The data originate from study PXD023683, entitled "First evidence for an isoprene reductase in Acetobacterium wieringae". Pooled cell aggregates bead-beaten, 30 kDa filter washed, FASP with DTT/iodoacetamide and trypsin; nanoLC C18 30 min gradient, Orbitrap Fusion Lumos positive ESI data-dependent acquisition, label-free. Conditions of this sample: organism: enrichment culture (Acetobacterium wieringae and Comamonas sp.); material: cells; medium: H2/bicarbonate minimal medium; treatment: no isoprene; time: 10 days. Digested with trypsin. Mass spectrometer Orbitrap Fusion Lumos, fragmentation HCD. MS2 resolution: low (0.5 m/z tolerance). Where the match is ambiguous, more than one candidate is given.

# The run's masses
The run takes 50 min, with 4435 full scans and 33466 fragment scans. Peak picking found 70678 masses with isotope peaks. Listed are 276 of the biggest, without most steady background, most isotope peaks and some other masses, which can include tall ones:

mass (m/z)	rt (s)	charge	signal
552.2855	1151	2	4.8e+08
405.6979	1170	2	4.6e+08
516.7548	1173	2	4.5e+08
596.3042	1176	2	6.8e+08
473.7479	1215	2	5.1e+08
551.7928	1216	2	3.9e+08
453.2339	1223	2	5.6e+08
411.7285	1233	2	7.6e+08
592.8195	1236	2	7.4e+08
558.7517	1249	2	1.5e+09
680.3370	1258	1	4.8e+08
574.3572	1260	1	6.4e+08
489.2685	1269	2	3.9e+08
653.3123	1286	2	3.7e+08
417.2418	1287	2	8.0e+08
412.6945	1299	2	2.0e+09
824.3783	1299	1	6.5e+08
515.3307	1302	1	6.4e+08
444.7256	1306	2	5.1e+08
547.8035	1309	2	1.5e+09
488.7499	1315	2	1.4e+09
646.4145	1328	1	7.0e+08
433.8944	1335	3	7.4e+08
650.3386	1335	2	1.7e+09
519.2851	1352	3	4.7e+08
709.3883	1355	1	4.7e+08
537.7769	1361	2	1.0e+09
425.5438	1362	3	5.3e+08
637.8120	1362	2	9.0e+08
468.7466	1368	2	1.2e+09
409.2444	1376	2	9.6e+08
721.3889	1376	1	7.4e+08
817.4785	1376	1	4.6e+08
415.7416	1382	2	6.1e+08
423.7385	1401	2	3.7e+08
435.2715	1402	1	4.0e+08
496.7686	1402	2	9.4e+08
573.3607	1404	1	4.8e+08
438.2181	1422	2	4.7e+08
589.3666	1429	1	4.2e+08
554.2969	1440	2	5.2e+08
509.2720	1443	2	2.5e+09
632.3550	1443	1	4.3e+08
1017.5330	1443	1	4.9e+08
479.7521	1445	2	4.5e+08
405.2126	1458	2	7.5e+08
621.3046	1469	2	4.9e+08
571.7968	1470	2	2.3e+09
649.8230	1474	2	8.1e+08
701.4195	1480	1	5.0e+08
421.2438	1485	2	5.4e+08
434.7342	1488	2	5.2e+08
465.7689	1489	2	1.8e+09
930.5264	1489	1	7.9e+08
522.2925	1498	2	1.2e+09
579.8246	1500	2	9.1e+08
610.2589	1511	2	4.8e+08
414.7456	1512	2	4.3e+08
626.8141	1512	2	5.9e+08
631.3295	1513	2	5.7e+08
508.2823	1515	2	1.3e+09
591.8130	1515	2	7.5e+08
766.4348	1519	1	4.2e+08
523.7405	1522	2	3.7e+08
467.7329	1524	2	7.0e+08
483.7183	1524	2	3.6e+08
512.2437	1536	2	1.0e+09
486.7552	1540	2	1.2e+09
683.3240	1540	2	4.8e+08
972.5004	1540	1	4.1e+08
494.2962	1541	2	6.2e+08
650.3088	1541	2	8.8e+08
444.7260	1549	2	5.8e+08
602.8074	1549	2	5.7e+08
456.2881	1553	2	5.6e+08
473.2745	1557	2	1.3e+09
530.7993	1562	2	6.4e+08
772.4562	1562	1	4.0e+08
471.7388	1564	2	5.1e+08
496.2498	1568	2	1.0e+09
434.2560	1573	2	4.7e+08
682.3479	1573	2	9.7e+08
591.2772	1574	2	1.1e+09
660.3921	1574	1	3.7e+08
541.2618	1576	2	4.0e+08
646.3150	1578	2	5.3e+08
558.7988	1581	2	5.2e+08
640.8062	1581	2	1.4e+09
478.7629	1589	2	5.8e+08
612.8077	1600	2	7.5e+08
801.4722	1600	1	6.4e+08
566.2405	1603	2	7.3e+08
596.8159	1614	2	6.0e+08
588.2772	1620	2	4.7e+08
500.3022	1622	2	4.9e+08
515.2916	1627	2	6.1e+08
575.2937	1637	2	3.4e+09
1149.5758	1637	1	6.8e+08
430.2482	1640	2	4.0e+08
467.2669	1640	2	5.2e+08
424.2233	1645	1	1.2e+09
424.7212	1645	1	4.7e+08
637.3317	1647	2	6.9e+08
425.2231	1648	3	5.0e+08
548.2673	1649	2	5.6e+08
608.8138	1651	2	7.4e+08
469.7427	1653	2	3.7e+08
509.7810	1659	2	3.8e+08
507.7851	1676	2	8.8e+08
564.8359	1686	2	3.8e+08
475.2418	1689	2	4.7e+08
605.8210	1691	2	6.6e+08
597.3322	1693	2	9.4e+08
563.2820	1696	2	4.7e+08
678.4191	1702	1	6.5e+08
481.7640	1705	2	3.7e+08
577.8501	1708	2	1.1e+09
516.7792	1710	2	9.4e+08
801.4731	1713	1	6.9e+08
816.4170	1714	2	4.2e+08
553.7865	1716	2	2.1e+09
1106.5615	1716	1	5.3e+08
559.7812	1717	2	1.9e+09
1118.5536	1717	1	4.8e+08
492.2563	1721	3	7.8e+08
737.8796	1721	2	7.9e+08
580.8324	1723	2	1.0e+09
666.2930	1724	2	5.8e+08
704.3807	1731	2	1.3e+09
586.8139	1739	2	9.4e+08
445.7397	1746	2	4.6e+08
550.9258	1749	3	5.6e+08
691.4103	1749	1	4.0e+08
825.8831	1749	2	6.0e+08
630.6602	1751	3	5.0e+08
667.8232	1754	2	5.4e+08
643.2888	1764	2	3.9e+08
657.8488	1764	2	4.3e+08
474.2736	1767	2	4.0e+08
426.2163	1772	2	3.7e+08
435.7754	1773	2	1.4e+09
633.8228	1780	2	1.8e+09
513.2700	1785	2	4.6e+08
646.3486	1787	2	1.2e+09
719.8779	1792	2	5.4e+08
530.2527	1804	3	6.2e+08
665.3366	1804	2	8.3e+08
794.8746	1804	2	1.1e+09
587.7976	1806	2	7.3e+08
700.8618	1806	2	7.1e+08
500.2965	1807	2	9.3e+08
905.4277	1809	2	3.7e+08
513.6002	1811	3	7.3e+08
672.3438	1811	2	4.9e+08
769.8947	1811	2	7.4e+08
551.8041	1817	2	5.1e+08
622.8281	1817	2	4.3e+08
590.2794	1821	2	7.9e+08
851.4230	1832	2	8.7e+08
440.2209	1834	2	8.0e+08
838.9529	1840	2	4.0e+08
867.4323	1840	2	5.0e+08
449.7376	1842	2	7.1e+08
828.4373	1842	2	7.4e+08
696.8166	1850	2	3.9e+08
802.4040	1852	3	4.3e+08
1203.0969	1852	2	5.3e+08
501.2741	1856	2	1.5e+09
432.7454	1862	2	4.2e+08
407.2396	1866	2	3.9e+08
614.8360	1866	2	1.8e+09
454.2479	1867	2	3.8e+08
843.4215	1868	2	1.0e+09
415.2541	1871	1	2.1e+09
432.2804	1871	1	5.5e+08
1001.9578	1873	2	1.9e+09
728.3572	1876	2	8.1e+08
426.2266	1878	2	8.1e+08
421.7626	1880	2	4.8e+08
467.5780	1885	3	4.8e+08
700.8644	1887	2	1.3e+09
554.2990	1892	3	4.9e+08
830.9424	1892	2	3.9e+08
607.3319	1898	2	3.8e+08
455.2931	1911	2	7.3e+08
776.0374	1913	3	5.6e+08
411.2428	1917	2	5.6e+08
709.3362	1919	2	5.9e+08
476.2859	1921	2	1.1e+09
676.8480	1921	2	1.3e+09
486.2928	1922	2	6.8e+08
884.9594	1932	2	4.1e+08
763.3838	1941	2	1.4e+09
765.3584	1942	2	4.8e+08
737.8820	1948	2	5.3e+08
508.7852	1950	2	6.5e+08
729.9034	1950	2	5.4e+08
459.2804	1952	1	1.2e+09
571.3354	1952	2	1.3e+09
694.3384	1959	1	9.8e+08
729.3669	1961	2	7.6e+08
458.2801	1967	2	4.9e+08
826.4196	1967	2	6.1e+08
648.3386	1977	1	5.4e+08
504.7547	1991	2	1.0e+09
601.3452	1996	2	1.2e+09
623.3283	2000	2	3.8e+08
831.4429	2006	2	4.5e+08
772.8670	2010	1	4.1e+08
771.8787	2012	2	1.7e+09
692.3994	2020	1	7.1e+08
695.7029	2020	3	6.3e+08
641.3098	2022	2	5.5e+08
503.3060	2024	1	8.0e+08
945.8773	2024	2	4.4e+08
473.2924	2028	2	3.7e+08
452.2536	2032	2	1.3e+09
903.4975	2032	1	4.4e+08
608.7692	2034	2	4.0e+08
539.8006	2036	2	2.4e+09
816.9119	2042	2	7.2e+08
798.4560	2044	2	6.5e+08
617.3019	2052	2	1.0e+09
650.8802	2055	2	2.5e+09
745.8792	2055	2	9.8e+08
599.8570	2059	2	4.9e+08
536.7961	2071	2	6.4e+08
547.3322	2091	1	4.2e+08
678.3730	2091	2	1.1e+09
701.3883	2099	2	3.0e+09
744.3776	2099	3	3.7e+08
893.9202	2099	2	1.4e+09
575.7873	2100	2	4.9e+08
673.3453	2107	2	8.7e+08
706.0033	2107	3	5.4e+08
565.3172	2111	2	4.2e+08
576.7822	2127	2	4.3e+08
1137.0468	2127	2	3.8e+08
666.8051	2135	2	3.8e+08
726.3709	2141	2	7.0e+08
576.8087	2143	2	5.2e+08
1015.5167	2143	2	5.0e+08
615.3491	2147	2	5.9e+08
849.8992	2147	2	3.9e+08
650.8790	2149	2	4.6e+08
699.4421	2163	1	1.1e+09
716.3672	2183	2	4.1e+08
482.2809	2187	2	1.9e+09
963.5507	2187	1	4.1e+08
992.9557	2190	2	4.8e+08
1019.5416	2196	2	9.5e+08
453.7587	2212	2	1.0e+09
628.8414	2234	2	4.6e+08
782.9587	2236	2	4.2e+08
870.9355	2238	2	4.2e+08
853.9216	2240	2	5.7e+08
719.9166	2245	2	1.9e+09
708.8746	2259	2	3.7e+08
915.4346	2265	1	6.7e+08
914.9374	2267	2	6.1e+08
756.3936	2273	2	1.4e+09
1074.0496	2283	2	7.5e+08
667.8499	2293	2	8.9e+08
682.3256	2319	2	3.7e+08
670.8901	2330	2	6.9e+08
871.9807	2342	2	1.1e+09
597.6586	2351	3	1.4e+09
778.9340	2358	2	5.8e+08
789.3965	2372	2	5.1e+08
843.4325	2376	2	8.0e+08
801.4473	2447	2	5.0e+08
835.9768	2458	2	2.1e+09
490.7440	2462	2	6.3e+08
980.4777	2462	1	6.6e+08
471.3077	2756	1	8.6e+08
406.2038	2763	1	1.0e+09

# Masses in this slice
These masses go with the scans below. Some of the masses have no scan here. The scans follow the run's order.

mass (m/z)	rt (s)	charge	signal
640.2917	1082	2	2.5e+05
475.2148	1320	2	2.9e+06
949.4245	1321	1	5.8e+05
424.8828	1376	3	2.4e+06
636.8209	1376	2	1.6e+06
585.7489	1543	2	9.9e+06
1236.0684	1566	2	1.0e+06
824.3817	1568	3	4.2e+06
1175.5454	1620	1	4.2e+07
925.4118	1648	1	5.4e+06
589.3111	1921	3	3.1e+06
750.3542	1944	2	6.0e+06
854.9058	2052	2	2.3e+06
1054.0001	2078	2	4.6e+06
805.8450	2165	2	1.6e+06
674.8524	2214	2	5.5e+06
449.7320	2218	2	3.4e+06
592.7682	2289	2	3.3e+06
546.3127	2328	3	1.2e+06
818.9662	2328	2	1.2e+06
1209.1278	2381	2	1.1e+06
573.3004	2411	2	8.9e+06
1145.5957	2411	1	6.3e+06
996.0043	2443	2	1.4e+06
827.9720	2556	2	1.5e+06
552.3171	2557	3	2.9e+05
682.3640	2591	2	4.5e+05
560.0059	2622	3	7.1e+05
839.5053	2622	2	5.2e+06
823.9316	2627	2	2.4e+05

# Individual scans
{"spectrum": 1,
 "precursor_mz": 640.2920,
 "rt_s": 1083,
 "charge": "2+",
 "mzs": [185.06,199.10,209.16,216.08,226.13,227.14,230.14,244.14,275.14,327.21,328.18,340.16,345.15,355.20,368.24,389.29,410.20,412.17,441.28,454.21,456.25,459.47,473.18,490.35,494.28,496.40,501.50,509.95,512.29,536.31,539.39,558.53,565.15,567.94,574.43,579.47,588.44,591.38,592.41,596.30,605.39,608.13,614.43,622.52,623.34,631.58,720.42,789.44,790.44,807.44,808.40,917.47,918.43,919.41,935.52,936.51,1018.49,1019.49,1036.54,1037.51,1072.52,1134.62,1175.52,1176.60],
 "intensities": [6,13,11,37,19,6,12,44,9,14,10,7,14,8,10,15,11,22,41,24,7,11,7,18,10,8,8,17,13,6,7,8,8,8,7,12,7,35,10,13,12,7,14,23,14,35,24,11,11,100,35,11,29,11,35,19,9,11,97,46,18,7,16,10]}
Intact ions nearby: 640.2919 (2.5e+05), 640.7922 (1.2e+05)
Peptide call: NETQSETTNQK
Probability correct: 0.99
Labelled peaks: y2 at 275.14, y3 at 389.29, y4 at 490.35, y5 at 591.38, y6 at 720.42, y7 at 807.44, y8 at 935.52, y9 at 1036.54, b2 at 244.14, b3 at 345.15, b4 at 473.18, y7-H2O at 789.44, y8-H2O at 917.47, y8-H2O++ at 459.47, y9-NH3 at 1019.49, b2-H2O at 226.13, b3-H2O at 327.21, b4-NH3 at 456.25, a2 at 216.08, precursor-H2O++ at 631.58, y5 isotope at 592.41, y7 isotope at 808.40, y8 isotope at 936.51, y9 isotope at 1037.51

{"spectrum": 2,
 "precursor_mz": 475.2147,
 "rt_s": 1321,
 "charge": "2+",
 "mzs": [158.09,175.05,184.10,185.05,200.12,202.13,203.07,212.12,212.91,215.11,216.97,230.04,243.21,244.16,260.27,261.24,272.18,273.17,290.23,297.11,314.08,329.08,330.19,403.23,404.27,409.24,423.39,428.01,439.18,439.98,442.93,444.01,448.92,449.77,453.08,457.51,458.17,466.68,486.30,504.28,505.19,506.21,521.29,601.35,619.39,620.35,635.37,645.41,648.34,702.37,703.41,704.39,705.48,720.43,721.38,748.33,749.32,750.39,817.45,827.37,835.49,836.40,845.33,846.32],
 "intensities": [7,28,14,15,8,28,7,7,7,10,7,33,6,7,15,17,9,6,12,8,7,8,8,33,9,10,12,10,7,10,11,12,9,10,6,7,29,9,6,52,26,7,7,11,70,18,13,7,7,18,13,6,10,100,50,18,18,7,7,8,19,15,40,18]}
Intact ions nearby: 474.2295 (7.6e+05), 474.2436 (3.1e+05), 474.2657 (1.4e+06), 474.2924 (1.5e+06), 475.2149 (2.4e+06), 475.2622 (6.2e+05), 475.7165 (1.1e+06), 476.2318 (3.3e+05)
Peptide call: NDTDTLDR
Probability correct: 0.99
Labelled peaks: y1 at 175.05, y2 at 290.23, y3 at 403.23, y4 at 504.28, y5 at 619.39, y6 at 720.43, y7 at 835.49, b2 at 230.04, y1-NH3 at 158.09, y2-H2O at 272.18, y4-H2O at 486.30, y5-H2O at 601.35, y6-H2O at 702.37, y7-H2O at 817.45, b2-H2O at 212.12, b3-NH3 at 314.08, a2 at 202.13, y3 isotope at 404.27, y5 isotope at 620.35, y6 isotope at 721.38

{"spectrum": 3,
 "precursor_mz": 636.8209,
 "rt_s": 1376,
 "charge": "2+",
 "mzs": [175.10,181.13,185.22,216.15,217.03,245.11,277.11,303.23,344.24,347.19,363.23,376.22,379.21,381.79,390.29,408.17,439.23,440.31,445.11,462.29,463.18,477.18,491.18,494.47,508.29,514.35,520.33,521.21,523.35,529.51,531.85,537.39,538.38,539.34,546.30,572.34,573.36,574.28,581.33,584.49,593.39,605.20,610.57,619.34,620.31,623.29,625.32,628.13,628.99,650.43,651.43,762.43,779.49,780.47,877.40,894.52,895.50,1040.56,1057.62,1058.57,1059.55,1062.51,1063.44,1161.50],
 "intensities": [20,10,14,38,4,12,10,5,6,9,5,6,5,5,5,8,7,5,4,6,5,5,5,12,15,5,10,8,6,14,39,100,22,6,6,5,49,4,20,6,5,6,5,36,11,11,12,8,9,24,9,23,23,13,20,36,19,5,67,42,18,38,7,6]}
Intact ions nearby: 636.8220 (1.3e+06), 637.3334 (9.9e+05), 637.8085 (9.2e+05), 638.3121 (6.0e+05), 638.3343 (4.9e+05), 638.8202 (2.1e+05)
Peptide call: SQYDEIPHKR
Probability correct: 0.99
Labelled peaks: y1 at 175.10, y2 at 303.23, y3 at 440.31, y4 at 537.39, y5 at 650.43, y6 at 779.49, y6++ at 390.29, y7 at 894.52, y8 at 1057.62, y8++ at 529.51, y9++ at 593.39, b2 at 216.15, b3 at 379.21, b5 at 623.29, y6-NH3 at 762.43, y7-NH3 at 877.40, y8-NH3 at 1040.56, b4-NH3 at 477.18, b5-H2O at 605.20, y4-NH3 or y8-H2O++ at 520.33, y4 isotope at 538.38, y5 isotope at 651.43, y6 isotope at 780.47, y7 isotope at 895.50, y8 isotope at 1058.57

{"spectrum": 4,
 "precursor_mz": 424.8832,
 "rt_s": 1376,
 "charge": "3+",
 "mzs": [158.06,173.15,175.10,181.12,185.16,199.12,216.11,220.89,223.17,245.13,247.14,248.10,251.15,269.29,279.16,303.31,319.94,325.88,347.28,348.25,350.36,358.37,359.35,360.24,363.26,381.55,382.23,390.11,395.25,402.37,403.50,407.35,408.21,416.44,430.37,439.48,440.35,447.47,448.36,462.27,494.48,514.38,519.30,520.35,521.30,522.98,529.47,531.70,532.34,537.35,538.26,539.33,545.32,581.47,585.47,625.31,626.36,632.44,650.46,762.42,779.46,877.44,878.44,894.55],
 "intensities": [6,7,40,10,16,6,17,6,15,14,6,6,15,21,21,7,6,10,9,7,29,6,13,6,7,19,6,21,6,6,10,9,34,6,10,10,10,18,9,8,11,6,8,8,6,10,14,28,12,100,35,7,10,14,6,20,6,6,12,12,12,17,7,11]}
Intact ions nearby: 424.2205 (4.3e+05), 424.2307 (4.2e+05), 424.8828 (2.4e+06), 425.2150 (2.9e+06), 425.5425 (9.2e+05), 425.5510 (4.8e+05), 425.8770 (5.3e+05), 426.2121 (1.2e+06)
Same neutral mass as scan 3, at another charge and at about the same time. Shared peaks include scan 3's b2, y1, y3, y4, y5, y6, y7 and y8++.
Peptide call: SQYDEIPHKR
Probability correct: 0.99
Labelled peaks: y1 at 175.10, y3 at 440.35, y4 at 537.35, y4++ at 269.29, y5 at 650.46, y5++ at 325.88, y6 at 779.46, y7 at 894.55, y8++ at 529.47, b2 at 216.11, y1-NH3 at 158.06, y4-H2O at 519.30, y6-NH3 at 762.42, y7-NH3 at 877.44, b2-NH3 at 199.12, b7-H2O++ at 408.21, y4-NH3 or y8-H2O++ at 520.35, y4 isotope at 538.26, y7-NH3 isotope at 878.44

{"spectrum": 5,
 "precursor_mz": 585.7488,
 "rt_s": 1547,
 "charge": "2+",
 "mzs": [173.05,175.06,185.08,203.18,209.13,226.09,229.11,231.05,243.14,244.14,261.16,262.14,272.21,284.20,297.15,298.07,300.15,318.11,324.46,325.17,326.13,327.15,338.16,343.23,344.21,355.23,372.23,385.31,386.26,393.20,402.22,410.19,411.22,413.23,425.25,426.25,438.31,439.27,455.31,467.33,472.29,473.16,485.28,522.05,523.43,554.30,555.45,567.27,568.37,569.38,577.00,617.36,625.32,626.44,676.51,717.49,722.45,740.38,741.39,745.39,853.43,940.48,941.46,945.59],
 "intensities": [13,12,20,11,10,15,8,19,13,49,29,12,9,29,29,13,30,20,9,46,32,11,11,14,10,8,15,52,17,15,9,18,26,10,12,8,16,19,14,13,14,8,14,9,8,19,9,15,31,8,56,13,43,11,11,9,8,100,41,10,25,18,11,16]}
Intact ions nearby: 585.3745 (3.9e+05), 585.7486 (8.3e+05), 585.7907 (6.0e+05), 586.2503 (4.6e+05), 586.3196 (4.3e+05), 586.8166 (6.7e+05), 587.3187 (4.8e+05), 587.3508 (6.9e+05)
Peptide call: DDSIDAEYSR
Probability correct: 0.99
Labelled peaks: y1 at 175.06, y2 at 262.14, y3 at 425.25, y4 at 554.30, y5 at 625.32, y6 at 740.38, y7 at 853.43, y8 at 940.48, b2 at 231.05, b3 at 318.11, b6 at 617.36, y2-H2O at 244.14, b3-H2O at 300.15, b4-H2O at 413.23, a2 at 203.18, precursor-H2O++ at 577.00, y4 isotope at 555.45, y5 isotope at 626.44, y6 isotope at 741.39, y8 isotope at 941.46

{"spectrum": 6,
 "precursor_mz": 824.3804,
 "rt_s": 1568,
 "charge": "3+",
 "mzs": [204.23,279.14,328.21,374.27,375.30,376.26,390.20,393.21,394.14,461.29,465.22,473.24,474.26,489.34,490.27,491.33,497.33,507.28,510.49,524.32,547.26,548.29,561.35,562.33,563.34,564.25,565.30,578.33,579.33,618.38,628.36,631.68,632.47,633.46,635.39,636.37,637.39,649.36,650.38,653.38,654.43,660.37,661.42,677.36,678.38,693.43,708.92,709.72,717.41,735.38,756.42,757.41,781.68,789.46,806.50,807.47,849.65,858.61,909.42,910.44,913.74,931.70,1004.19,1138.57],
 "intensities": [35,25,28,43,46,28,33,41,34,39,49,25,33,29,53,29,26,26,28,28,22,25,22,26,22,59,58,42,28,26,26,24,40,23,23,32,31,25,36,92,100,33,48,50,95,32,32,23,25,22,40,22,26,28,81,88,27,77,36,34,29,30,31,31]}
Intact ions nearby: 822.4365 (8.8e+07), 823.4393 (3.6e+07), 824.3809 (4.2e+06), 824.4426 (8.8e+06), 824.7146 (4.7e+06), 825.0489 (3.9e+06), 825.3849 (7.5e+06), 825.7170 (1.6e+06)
Peptide call: LDVHYQPGHTNATQSETMAADGK
Probability correct: 0.99
Labelled peaks: y2 at 204.23, y4 at 390.20, y5 at 461.29, y7 at 693.43, y9 at 909.42, y11 at 1138.57, y17++ at 858.61, y19++ at 1004.19, b3 at 328.21, b4 at 465.22, b5 at 628.36, b6 at 756.42, b9++ at 524.32, b11++ at 631.68, y17-H2O++ at 849.65, b17-H2O++ at 931.70, y15++ or b14++ at 781.68, b6 isotope at 757.41

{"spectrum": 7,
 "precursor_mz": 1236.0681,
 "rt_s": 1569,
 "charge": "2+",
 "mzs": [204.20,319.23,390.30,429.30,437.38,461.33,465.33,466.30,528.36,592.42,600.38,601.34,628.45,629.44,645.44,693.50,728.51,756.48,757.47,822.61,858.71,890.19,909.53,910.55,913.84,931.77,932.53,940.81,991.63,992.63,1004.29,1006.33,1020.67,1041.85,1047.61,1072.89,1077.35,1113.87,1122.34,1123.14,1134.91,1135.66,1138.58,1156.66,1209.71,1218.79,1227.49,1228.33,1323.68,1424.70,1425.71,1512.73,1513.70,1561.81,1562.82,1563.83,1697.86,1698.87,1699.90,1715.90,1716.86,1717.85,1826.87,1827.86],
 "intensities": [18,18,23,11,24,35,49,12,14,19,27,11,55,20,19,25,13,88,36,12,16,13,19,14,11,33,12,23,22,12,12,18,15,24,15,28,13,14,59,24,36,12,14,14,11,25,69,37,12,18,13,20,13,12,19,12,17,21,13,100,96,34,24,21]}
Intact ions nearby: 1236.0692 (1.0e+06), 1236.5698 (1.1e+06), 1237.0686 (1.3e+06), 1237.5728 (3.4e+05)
Same neutral mass as scan 6, in a different charge state and at about the same time. Recurring here: that scan's y2, y4, y5, y7, y9, y11, y17++ and y19++.
Peptide call: LDVHYQPGHTNATQSETMAADGK
Probability correct: 0.99
Labelled peaks: y2 at 204.20, y3 at 319.23, y4 at 390.30, y5 at 461.33, y6 at 592.42, y7 at 693.50, y8 at 822.61, y9 at 909.53, y11 at 1138.58, y12 at 1209.71, y13 at 1323.68, y14 at 1424.70, y15 at 1561.81, y17 at 1715.90, y17++ at 858.71, y19++ at 1004.29, y20++ at 1072.89, y21++ at 1122.34, b4 at 465.33, b5 at 628.45, b6 at 756.48, b8 at 910.55, b9 at 1047.61, b14 at 1562.82, b16++ at 890.19, b21++ at 1134.91, y17-H2O at 1697.86, y17-NH3 at 1698.87, y18-NH3 at 1826.87, a4 at 437.38, a5 at 600.38, a6 at 728.51, precursor-H2O++ at 1227.49, b4 isotope at 466.30, b5 isotope at 629.44, b6 isotope at 757.47, y14 isotope at 1425.71, b14 isotope at 1563.83, y17-NH3 isotope at 1699.90, y17 isotope at 1716.86, y18-NH3 isotope at 1827.86

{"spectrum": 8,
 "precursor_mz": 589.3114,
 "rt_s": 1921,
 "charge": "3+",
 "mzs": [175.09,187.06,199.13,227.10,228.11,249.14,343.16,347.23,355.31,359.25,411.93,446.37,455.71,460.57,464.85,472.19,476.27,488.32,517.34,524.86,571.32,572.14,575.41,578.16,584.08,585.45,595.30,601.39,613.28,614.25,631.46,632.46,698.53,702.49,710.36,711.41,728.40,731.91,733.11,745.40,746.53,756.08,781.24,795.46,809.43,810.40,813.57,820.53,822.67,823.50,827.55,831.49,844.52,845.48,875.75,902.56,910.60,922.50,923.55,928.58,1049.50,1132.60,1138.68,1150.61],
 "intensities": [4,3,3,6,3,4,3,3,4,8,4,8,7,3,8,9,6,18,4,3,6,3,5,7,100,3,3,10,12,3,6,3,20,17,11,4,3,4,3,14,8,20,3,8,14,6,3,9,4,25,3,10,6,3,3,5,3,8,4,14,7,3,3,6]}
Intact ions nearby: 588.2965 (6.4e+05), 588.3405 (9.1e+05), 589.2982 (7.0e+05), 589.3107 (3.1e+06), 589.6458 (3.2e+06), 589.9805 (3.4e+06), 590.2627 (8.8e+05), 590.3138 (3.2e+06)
Peptide call: AEHGSIDVLVNNAGITR
Probability correct: 0.99
Labelled peaks: y1 at 175.09, y4 at 446.37, y5 at 517.34, y6 at 631.46, y7 at 745.40, y8 at 844.52, b6 at 595.30, b7 at 710.36, b8 at 809.43, b9 at 922.50, y6-H2O at 613.28, y7-NH3 at 728.40, y6-H2O isotope at 614.25, y6 isotope at 632.46, b7 isotope at 711.41, y7 isotope at 746.53, b8 isotope at 810.40, y8 isotope at 845.48, b9 isotope at 923.55

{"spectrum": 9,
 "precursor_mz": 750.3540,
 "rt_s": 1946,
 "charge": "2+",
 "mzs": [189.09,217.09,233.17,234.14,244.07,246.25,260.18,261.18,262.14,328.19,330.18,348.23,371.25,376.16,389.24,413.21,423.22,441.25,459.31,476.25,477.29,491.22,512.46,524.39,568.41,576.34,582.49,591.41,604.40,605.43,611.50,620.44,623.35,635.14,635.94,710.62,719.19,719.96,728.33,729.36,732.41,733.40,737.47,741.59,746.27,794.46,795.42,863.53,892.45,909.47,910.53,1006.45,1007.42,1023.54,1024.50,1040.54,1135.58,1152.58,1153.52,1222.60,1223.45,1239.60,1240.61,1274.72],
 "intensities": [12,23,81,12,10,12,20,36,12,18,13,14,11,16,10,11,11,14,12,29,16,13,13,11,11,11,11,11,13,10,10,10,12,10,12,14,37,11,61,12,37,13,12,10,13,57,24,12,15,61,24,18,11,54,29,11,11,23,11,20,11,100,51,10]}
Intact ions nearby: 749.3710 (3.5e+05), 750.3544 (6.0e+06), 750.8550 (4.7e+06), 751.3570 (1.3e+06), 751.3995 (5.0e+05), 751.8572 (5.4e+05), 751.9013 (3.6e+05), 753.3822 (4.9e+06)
Peptide call: LFSENN[Deamidated]GNFSEIK
Probability correct: 0.90
Labelled peaks: y2 at 260.18, y3 at 389.24, y4 at 476.25, y5 at 623.35, y6 at 737.47, y7 at 794.46, y8 at 909.47, y9 at 1023.54, y9++ at 512.46, y10 at 1152.58, y11 at 1239.60, y11++ at 620.44, b2 at 261.18, b3 at 348.23, b4 at 477.29, b5 at 591.41, y3-H2O at 371.25, y8-NH3 at 892.45, y10-NH3 at 1135.58, b3-H2O at 330.18, b7-NH3 at 746.27, a2 at 233.17, b4-H2O or y4-NH3 at 459.31, b9-H2O or y9-NH3 at 1006.45, y11-NH3 or b11-H2O at 1222.60, precursor-H2O++ at 741.59, y7 isotope at 795.42, y8 isotope at 910.53, y10 isotope at 1153.52

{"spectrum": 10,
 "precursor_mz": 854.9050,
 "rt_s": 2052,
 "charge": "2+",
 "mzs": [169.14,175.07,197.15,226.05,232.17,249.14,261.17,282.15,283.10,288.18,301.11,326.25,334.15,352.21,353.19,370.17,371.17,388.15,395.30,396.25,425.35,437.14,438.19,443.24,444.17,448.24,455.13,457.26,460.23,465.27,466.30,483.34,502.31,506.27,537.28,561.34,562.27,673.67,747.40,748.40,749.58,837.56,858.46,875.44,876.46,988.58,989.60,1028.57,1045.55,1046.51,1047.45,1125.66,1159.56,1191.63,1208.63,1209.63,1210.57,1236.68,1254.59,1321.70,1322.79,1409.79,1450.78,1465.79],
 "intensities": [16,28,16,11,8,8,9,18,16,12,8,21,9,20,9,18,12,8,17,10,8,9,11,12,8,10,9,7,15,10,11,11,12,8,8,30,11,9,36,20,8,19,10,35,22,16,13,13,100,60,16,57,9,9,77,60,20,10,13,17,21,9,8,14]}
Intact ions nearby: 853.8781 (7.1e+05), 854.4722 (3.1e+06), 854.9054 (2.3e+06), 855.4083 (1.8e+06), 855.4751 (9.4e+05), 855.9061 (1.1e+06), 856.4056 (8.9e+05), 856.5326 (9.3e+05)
Peptide call: ENGSLYGLQWTNNGR
Probability correct: 0.99
Labelled peaks: y1 at 175.07, y2 at 232.17, y4 at 460.23, y5 at 561.34, y6 at 747.40, y7 at 875.44, y7++ at 438.19, y8 at 988.58, y9 at 1045.55, y10 at 1208.63, y11 at 1321.70, y13 at 1465.79, b3 at 301.11, b4 at 388.15, y4-NH3 at 443.24, y7-NH3 at 858.46, y9-NH3 at 1028.57, y10-NH3 at 1191.63, b2-H2O at 226.05, b4-H2O at 370.17, b5-H2O at 483.34, y5 isotope at 562.27, y6 isotope at 748.40, y7 isotope at 876.46, y9 isotope at 1046.51, y10 isotope at 1209.63

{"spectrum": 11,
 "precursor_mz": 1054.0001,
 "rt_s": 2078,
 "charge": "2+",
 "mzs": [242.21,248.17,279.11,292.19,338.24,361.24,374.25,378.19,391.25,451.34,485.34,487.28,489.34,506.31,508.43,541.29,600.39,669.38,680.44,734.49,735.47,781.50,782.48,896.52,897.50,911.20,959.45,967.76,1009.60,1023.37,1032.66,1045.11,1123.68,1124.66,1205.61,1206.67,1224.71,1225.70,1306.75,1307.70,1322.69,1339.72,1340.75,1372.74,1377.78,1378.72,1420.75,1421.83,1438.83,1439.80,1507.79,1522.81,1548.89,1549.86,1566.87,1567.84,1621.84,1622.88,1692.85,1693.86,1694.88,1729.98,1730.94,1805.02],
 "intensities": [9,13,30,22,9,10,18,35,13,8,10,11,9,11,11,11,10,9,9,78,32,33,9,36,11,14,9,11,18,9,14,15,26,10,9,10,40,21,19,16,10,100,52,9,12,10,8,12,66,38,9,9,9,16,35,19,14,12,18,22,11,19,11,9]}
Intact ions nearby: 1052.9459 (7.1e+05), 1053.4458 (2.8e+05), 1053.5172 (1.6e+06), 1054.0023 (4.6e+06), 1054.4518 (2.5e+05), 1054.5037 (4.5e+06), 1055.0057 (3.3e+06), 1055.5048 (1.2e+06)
Peptide call: YDVYQVDTNIDTTQIYR
Probability correct: 0.99
Labelled peaks: y2 at 338.24, y3 at 451.34, y5 at 680.44, y6 at 781.50, y7 at 896.52, y8 at 1009.60, y9 at 1123.68, y10 at 1224.71, y11 at 1339.72, y12 at 1438.83, y13 at 1566.87, y14 at 1729.98, b2 at 279.11, b3 at 378.19, b4 at 541.29, b5 at 669.38, y10-H2O at 1206.67, y11-NH3 at 1322.69, y12-H2O at 1420.75, y12-NH3 at 1421.83, y13-H2O at 1548.89, y13-NH3 at 1549.86, b3-NH3 at 361.24, precursor-H2O++ at 1045.11, y6 isotope at 782.48, y7 isotope at 897.50, y9 isotope at 1124.66, y10 isotope at 1225.70, y11 isotope at 1340.75, y12 isotope at 1439.80, y13 isotope at 1567.84, y14 isotope at 1730.94

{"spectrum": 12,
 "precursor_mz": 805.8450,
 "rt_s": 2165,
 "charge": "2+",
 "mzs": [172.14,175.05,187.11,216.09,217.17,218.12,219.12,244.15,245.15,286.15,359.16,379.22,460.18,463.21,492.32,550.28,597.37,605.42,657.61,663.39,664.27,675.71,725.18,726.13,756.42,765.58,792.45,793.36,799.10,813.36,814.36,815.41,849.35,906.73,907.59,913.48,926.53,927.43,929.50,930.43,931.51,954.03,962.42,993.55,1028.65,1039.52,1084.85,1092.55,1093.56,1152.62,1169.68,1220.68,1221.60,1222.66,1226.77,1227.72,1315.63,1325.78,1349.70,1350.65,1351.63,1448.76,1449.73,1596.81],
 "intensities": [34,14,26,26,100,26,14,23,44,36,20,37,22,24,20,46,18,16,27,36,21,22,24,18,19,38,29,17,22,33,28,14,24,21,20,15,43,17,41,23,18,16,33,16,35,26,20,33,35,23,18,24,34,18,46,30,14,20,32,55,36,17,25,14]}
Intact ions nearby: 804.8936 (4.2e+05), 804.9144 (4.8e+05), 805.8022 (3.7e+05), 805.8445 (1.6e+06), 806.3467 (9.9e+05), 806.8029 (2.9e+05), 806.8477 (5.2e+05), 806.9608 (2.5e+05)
Peptide call: unassigned

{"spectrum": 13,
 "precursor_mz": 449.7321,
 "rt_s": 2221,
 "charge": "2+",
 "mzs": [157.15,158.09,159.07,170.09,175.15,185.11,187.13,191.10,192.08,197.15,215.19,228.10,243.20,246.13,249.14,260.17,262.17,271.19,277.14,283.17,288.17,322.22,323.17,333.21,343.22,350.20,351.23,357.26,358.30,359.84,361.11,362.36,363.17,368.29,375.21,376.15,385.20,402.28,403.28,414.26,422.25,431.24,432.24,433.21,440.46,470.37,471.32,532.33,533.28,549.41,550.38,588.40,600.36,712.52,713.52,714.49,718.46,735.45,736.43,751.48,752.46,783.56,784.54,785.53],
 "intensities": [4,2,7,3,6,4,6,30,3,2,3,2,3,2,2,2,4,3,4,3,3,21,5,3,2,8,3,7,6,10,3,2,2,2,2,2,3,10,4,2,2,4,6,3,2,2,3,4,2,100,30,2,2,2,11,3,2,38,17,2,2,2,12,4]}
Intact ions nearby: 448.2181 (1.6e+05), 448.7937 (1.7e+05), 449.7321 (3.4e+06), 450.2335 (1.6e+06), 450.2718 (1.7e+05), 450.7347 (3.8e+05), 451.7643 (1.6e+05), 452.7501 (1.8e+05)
Peptide call: unidentified

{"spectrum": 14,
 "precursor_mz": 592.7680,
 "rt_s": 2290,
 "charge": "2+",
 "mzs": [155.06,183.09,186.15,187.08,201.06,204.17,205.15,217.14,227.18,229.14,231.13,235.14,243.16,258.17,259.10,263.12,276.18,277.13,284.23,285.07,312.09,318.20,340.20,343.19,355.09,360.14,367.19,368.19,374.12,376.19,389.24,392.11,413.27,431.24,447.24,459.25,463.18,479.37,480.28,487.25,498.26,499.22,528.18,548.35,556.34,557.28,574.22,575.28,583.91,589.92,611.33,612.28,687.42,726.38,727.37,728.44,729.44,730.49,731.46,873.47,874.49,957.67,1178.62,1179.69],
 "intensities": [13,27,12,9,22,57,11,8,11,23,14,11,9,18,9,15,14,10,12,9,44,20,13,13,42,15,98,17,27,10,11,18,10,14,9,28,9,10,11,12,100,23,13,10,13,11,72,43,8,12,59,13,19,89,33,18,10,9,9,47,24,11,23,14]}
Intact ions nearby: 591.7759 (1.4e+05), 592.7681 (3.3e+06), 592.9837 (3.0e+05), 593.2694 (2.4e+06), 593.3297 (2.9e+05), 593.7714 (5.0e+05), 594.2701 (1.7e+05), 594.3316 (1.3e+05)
Peptide call: [Gln->pyro-Glu]-QAEFDIMYGK
Probability correct: 0.99
Labelled peaks: y2 at 204.17, y3 at 367.19, y4 at 498.26, y5 at 611.33, y6 at 726.38, y7 at 873.47, b2 at 183.09, b3 at 312.09, b4 at 459.25, b5 at 574.22, b6 at 687.42, y2-H2O at 186.15, y4-H2O at 480.28, a2 at 155.06, a3 at 284.23, a4 at 431.24, precursor-H2O++ at 583.91, y3 isotope at 368.19, y4 isotope at 499.22, y5 isotope at 612.28, y6 isotope at 727.37, y7 isotope at 874.49

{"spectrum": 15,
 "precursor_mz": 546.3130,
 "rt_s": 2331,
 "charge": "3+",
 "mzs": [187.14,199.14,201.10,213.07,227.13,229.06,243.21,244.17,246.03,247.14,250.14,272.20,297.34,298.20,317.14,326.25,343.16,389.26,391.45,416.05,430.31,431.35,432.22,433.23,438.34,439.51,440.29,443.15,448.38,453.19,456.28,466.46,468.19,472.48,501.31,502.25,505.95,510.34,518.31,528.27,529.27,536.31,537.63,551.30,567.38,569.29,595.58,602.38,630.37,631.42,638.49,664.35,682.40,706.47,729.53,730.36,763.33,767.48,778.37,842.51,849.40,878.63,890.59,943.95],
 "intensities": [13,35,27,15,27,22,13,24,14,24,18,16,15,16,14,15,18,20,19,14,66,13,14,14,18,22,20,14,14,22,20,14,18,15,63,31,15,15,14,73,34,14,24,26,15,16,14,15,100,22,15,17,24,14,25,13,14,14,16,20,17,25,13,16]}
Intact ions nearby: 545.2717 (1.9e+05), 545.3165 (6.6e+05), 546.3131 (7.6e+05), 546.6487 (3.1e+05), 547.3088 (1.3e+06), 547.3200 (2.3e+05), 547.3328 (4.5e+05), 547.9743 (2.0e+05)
Peptide call: LLPEAGLTLVEASAPR
Probability correct: 0.99
Labelled peaks: y2 at 272.20, y3 at 343.16, y4 at 430.31, y5 at 501.31, y6 at 630.37, y7 at 729.53, y8 at 842.51, y9++ at 472.48, y3-NH3 at 326.25, b9-H2O at 890.59, a2 at 199.14, y4 isotope at 431.35, y6 isotope at 631.42, y7 isotope at 730.36

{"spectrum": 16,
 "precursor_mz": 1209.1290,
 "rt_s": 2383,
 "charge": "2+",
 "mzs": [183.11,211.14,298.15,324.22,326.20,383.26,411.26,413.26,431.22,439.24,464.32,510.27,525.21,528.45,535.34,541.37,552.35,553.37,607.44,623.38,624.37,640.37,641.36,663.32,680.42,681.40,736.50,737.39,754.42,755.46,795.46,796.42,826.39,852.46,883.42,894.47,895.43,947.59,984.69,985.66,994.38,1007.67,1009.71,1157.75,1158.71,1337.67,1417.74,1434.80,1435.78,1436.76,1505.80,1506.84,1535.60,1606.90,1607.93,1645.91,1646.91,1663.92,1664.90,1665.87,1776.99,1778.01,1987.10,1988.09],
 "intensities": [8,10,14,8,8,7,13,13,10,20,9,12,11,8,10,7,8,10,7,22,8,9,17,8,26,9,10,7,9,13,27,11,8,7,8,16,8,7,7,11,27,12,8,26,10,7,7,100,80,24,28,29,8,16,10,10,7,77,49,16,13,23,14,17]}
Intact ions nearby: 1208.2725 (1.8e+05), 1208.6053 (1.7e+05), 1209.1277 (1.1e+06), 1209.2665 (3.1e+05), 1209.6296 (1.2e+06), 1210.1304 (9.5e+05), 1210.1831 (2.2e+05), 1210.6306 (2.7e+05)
Peptide call: ETISPLLGTAPSNELVDQIYEK
Probability correct: 0.99
Labelled peaks: y3 at 439.24, y4 at 552.35, y5 at 680.42, y6 at 795.46, y7 at 894.47, y8 at 1007.67, y11 at 1337.67, y12 at 1434.80, y13 at 1505.80, y14 at 1606.90, y15 at 1663.92, y16 at 1776.99, y18 at 1987.10, y18++ at 994.38, b4 at 431.22, b5 at 528.45, b6 at 641.36, b7 at 754.42, y4-NH3 at 535.34, y5-NH3 at 663.32, y12-NH3 at 1417.74, y15-H2O at 1645.91, b3-H2O at 326.20, b4-H2O at 413.26, b5-H2O at 510.27, b6-H2O at 623.38, b7-H2O at 736.50, b15-NH3 at 1506.84, b6-H2O isotope at 624.37, y5 isotope at 681.40, y6 isotope at 796.42, y7 isotope at 895.43, y12 isotope at 1435.78, y14 isotope at 1607.93, y15 isotope at 1664.90, y18 isotope at 1988.09

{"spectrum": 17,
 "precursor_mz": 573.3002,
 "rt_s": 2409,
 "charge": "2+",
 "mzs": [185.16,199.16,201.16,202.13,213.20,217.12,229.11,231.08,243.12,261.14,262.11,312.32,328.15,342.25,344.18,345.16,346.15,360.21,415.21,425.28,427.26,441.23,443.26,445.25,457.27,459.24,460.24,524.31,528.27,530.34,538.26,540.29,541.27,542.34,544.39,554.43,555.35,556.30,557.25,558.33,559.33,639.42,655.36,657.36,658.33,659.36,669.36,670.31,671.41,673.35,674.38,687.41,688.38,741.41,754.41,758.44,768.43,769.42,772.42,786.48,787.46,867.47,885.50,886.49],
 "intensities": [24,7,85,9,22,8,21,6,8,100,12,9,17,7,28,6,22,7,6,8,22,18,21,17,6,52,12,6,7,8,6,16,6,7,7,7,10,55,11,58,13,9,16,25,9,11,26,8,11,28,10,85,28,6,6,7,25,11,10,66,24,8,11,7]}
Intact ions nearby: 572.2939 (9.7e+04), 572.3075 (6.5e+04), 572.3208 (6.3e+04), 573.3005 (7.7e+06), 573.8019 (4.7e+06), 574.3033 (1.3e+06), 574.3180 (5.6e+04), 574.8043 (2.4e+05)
Peptide call: DIDTELVVIE
Probability correct: 0.90
Labelled peaks: y2 at 261.14, y3 at 360.21, y4 at 459.24, b2 at 229.11, b3 at 344.18, b4 at 445.25, b6 at 687.41, b7 at 786.48, b8 at 885.50, y2-H2O at 243.12, y3-H2O at 342.25, y5-H2O at 554.43, b4-H2O at 427.26, b5-H2O at 556.30, b6-H2O at 669.36, b7-H2O at 768.43, b8-H2O at 867.47, a2 at 201.16, a6 at 659.36, a7 at 758.44, y4 isotope at 460.24, b5-H2O isotope at 557.25, b6-H2O isotope at 670.31, b6 isotope at 688.38, b7-H2O isotope at 769.42, b7 isotope at 787.46, b8 isotope at 886.49

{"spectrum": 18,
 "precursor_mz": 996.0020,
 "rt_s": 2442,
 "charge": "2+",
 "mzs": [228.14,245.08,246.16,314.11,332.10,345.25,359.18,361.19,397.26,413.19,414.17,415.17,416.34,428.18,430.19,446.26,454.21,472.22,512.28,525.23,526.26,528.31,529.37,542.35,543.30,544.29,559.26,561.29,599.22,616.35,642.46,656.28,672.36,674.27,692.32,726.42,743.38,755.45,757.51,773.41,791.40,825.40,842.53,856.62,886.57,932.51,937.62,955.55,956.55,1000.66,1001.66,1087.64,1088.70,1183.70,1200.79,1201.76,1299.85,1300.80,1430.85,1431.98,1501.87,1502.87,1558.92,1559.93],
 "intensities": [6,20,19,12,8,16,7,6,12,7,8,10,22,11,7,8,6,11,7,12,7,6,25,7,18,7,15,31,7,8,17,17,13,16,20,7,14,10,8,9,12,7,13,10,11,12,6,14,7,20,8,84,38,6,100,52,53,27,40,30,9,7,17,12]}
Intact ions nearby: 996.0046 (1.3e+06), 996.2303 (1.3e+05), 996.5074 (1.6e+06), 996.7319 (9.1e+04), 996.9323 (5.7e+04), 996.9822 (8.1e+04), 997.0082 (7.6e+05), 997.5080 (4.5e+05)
Peptide call: DESTGAMVLSNEDILAVVK
Probability correct: 0.99
Labelled peaks: y3 at 345.25, y4 at 416.34, y5 at 529.37, y6 at 642.46, y7 at 757.51, y8 at 886.57, y9 at 1000.66, y10 at 1087.64, y11 at 1200.79, y12 at 1299.85, y13 at 1430.85, y14 at 1501.87, y15 at 1558.92, b2 at 245.08, b3 at 332.10, b6 at 561.29, b7 at 692.32, b8 at 791.40, y5-NH3 at 512.28, y11-NH3 at 1183.70, b3-H2O at 314.11, b4-H2O at 415.17, b5-H2O at 472.22, b6-H2O at 543.30, b7-H2O at 674.27, b8-H2O at 773.41, b6-H2O isotope at 544.29, y9 isotope at 1001.66, y10 isotope at 1088.70, y11 isotope at 1201.76, y12 isotope at 1300.80, y13 isotope at 1431.98, y14 isotope at 1502.87, y15 isotope at 1559.93

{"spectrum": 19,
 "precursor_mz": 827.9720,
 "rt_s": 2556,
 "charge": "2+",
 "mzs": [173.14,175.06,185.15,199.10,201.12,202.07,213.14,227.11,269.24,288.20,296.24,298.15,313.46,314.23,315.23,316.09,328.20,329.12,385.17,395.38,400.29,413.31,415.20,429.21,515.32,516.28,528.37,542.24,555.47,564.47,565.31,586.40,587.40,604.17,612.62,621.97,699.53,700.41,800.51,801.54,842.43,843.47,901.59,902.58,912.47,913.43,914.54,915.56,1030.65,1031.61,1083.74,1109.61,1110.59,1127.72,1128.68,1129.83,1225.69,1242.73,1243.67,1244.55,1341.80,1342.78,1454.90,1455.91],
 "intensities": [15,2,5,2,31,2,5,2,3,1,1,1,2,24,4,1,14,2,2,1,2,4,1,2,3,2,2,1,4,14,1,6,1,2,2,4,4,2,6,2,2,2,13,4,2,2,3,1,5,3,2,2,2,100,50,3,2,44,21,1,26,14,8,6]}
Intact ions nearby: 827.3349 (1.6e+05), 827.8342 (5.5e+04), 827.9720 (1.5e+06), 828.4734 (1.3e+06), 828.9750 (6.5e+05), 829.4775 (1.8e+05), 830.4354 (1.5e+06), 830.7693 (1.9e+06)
Peptide call: TVIVDPETTLANLIR
Probability correct: 0.99
Labelled peaks: y2 at 288.20, y4 at 515.32, y5 at 586.40, y6 at 699.53, y7 at 800.51, y8 at 901.59, y9 at 1030.65, y10 at 1127.72, y10++ at 564.47, y11 at 1242.73, y11++ at 621.97, y12 at 1341.80, y13 at 1454.90, b2 at 201.12, b3 at 314.23, b4 at 413.31, b5 at 528.37, y10-NH3 at 1110.59, y10-H2O++ at 555.47, a2 at 173.14, y5 isotope at 587.40, y6 isotope at 700.41, y7 isotope at 801.54, y8 isotope at 902.58, y9 isotope at 1031.61, y10 isotope at 1128.68, y11 isotope at 1243.67, y12 isotope at 1342.78, y13 isotope at 1455.91

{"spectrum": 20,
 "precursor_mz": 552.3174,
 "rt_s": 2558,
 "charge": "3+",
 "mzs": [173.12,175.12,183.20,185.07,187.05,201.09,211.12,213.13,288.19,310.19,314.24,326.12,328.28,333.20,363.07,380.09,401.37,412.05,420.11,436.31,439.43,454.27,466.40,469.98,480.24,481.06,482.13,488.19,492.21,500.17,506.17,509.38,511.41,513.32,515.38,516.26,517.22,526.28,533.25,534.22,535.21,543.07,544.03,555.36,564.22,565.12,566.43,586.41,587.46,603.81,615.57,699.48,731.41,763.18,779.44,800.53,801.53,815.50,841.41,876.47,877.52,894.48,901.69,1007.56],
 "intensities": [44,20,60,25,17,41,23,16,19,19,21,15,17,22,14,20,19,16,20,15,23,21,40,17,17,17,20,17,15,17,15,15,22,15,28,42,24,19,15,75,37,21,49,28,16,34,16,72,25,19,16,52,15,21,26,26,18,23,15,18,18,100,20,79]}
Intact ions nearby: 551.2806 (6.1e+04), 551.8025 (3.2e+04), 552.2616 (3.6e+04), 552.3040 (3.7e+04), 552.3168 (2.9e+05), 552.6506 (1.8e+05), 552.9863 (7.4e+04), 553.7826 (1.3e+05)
The same neutral mass as scan 19, at another charge and at about the same time. Shared peaks include that scan's b2, b3, y2, y4, y5, y6, y7 and y8.
Peptide call: TVIVDPETTLANLIR
Probability correct: 0.99
Labelled peaks: y1 at 175.12, y2 at 288.19, y3 at 401.37, y4 at 515.38, y5 at 586.41, y6 at 699.48, y7 at 800.53, y8 at 901.69, y9++ at 516.26, b2 at 201.09, b3 at 314.24, b2-H2O at 183.20, b10-H2O++ at 526.28, a2 at 173.12, y5 isotope at 587.46

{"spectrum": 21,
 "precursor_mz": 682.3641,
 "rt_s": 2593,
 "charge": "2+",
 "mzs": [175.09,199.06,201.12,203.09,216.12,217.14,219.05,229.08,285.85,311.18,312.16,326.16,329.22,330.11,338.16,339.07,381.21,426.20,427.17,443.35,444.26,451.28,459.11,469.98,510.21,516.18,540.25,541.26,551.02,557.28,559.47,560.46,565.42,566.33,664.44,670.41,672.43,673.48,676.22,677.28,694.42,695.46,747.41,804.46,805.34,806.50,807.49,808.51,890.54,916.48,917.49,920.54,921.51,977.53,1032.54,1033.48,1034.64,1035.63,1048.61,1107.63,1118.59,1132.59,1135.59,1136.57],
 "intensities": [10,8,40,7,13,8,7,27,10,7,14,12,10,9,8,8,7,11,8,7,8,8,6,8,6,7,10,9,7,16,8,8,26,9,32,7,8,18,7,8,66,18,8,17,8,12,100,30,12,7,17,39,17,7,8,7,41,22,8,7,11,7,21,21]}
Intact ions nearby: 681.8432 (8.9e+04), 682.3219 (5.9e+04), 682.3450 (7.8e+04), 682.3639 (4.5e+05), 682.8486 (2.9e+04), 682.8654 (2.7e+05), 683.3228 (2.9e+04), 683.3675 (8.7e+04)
Peptide call: DLTNLLENIYR
Probability correct: 0.99
Labelled peaks: y1 at 175.09, y2 at 338.16, y3 at 451.28, y4 at 565.42, y5 at 694.42, y6 at 807.49, y7 at 920.54, y8 at 1034.64, y9 at 1135.59, b2 at 229.08, b4 at 444.26, b5 at 557.28, b6 at 670.41, y9-NH3 at 1118.59, y9-H2O++ at 559.47, b3-H2O at 312.16, b4-H2O at 426.20, b5-NH3 at 540.25, a2 at 201.12, precursor-H2O++ at 673.48, y4 isotope at 566.33, y5 isotope at 695.46, y6 isotope at 808.51, y7 isotope at 921.51, y8 isotope at 1035.63

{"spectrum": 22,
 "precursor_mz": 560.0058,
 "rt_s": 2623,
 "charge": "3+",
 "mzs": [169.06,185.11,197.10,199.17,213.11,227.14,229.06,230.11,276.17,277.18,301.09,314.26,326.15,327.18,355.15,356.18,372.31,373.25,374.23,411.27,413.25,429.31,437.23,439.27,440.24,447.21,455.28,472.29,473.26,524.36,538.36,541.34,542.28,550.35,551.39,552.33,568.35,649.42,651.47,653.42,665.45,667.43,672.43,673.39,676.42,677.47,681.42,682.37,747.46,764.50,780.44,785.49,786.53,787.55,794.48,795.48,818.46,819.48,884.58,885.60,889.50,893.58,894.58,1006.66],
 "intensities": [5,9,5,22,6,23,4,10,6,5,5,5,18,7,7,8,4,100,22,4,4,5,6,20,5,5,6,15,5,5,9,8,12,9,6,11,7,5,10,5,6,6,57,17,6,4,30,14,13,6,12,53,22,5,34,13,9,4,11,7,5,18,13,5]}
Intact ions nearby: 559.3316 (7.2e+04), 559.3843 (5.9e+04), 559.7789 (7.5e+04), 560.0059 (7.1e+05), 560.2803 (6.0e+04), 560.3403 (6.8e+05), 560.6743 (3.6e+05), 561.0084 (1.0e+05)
Peptide call: LLEPVELVIISVPEK
Probability correct: 0.99
Labelled peaks: y2 at 276.17, y3 at 373.25, y4 at 472.29, y6 at 672.43, y7 at 785.49, y8 at 884.58, b2 at 227.14, b5 at 552.33, b6 at 681.42, b7 at 794.48, b8 at 893.58, b9 at 1006.66, y3-H2O at 355.15, y4-NH3 at 455.28, y5-H2O at 541.34, y5-NH3 at 542.28, a2 at 199.17, a5 at 524.36, y3 isotope at 374.23, y4 isotope at 473.26, y6 isotope at 673.39, b6 isotope at 682.37, y7 isotope at 786.53, b7 isotope at 795.48, y8 isotope at 885.60, b8 isotope at 894.58

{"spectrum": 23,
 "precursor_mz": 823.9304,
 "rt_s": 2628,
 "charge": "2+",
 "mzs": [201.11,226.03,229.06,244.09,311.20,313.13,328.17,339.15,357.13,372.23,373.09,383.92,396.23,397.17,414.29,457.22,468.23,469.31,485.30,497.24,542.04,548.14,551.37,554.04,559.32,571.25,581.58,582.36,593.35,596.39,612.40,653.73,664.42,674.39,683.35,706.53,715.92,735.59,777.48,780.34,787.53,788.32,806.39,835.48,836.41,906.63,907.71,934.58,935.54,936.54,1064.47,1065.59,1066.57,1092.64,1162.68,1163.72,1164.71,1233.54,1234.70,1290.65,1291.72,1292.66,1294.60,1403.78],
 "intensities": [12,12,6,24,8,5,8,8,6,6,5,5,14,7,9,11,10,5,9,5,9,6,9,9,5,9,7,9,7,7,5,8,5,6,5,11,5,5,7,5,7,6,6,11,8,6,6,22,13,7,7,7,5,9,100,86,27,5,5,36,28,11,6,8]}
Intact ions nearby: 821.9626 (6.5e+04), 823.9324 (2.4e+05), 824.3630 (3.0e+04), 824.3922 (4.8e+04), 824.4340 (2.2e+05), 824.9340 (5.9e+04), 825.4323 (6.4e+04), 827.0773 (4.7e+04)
Peptide call: ENIGAPMVEIFSAIR
Probability correct: 0.99
Labelled peaks: y5 at 593.35, y6 at 706.53, y7 at 835.48, y8 at 934.58, y9 at 1065.59, y10 at 1162.68, y12 at 1290.65, y13 at 1403.78, b2 at 244.09, b3 at 357.13, b4 at 414.29, b5 at 485.30, b6 at 582.36, b2-H2O at 226.03, b3-H2O at 339.15, b4-H2O at 396.23, b5-NH3 at 468.23, a5 at 457.22, y8 isotope at 935.54, y9 isotope at 1066.57, y10 isotope at 1163.72, y12 isotope at 1291.72

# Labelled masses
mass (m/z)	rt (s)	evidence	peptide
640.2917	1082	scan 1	NETQSETTNQK
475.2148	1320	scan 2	NDTDTLDR
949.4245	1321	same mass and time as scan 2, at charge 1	NDTDTLDR
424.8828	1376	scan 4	SQYDEIPHKR
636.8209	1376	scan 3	SQYDEIPHKR
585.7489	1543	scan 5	DDSIDAEYSR
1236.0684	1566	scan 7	LDVHYQPGHTNATQSETMAADGK
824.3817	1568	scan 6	LDVHYQPGHTNATQSETMAADGK
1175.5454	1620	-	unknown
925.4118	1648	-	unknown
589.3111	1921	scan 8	AEHGSIDVLVNNAGITR
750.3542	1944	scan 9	LFSENN[Deamidated]GNFSEIK
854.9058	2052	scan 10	ENGSLYGLQWTNNGR
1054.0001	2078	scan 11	YDVYQVDTNIDTTQIYR
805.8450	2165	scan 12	unknown
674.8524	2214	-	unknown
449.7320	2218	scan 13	unknown
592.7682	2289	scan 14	[Gln->pyro-Glu]-QAEFDIMYGK
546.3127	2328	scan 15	LLPEAGLTLVEASAPR
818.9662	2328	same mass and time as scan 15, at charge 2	LLPEAGLTLVEASAPR
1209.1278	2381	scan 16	ETISPLLGTAPSNELVDQIYEK
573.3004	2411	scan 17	DIDTELVVIE
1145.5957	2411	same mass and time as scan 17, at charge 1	DIDTELVVIE
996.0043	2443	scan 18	DESTGAMVLSNEDILAVVK
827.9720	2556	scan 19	TVIVDPETTLANLIR
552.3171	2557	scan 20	TVIVDPETTLANLIR
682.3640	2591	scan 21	DLTNLLENIYR
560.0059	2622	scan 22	LLEPVELVIISVPEK
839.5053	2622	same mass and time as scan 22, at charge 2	LLEPVELVIISVPEK
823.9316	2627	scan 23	ENIGAPMVEIFSAIR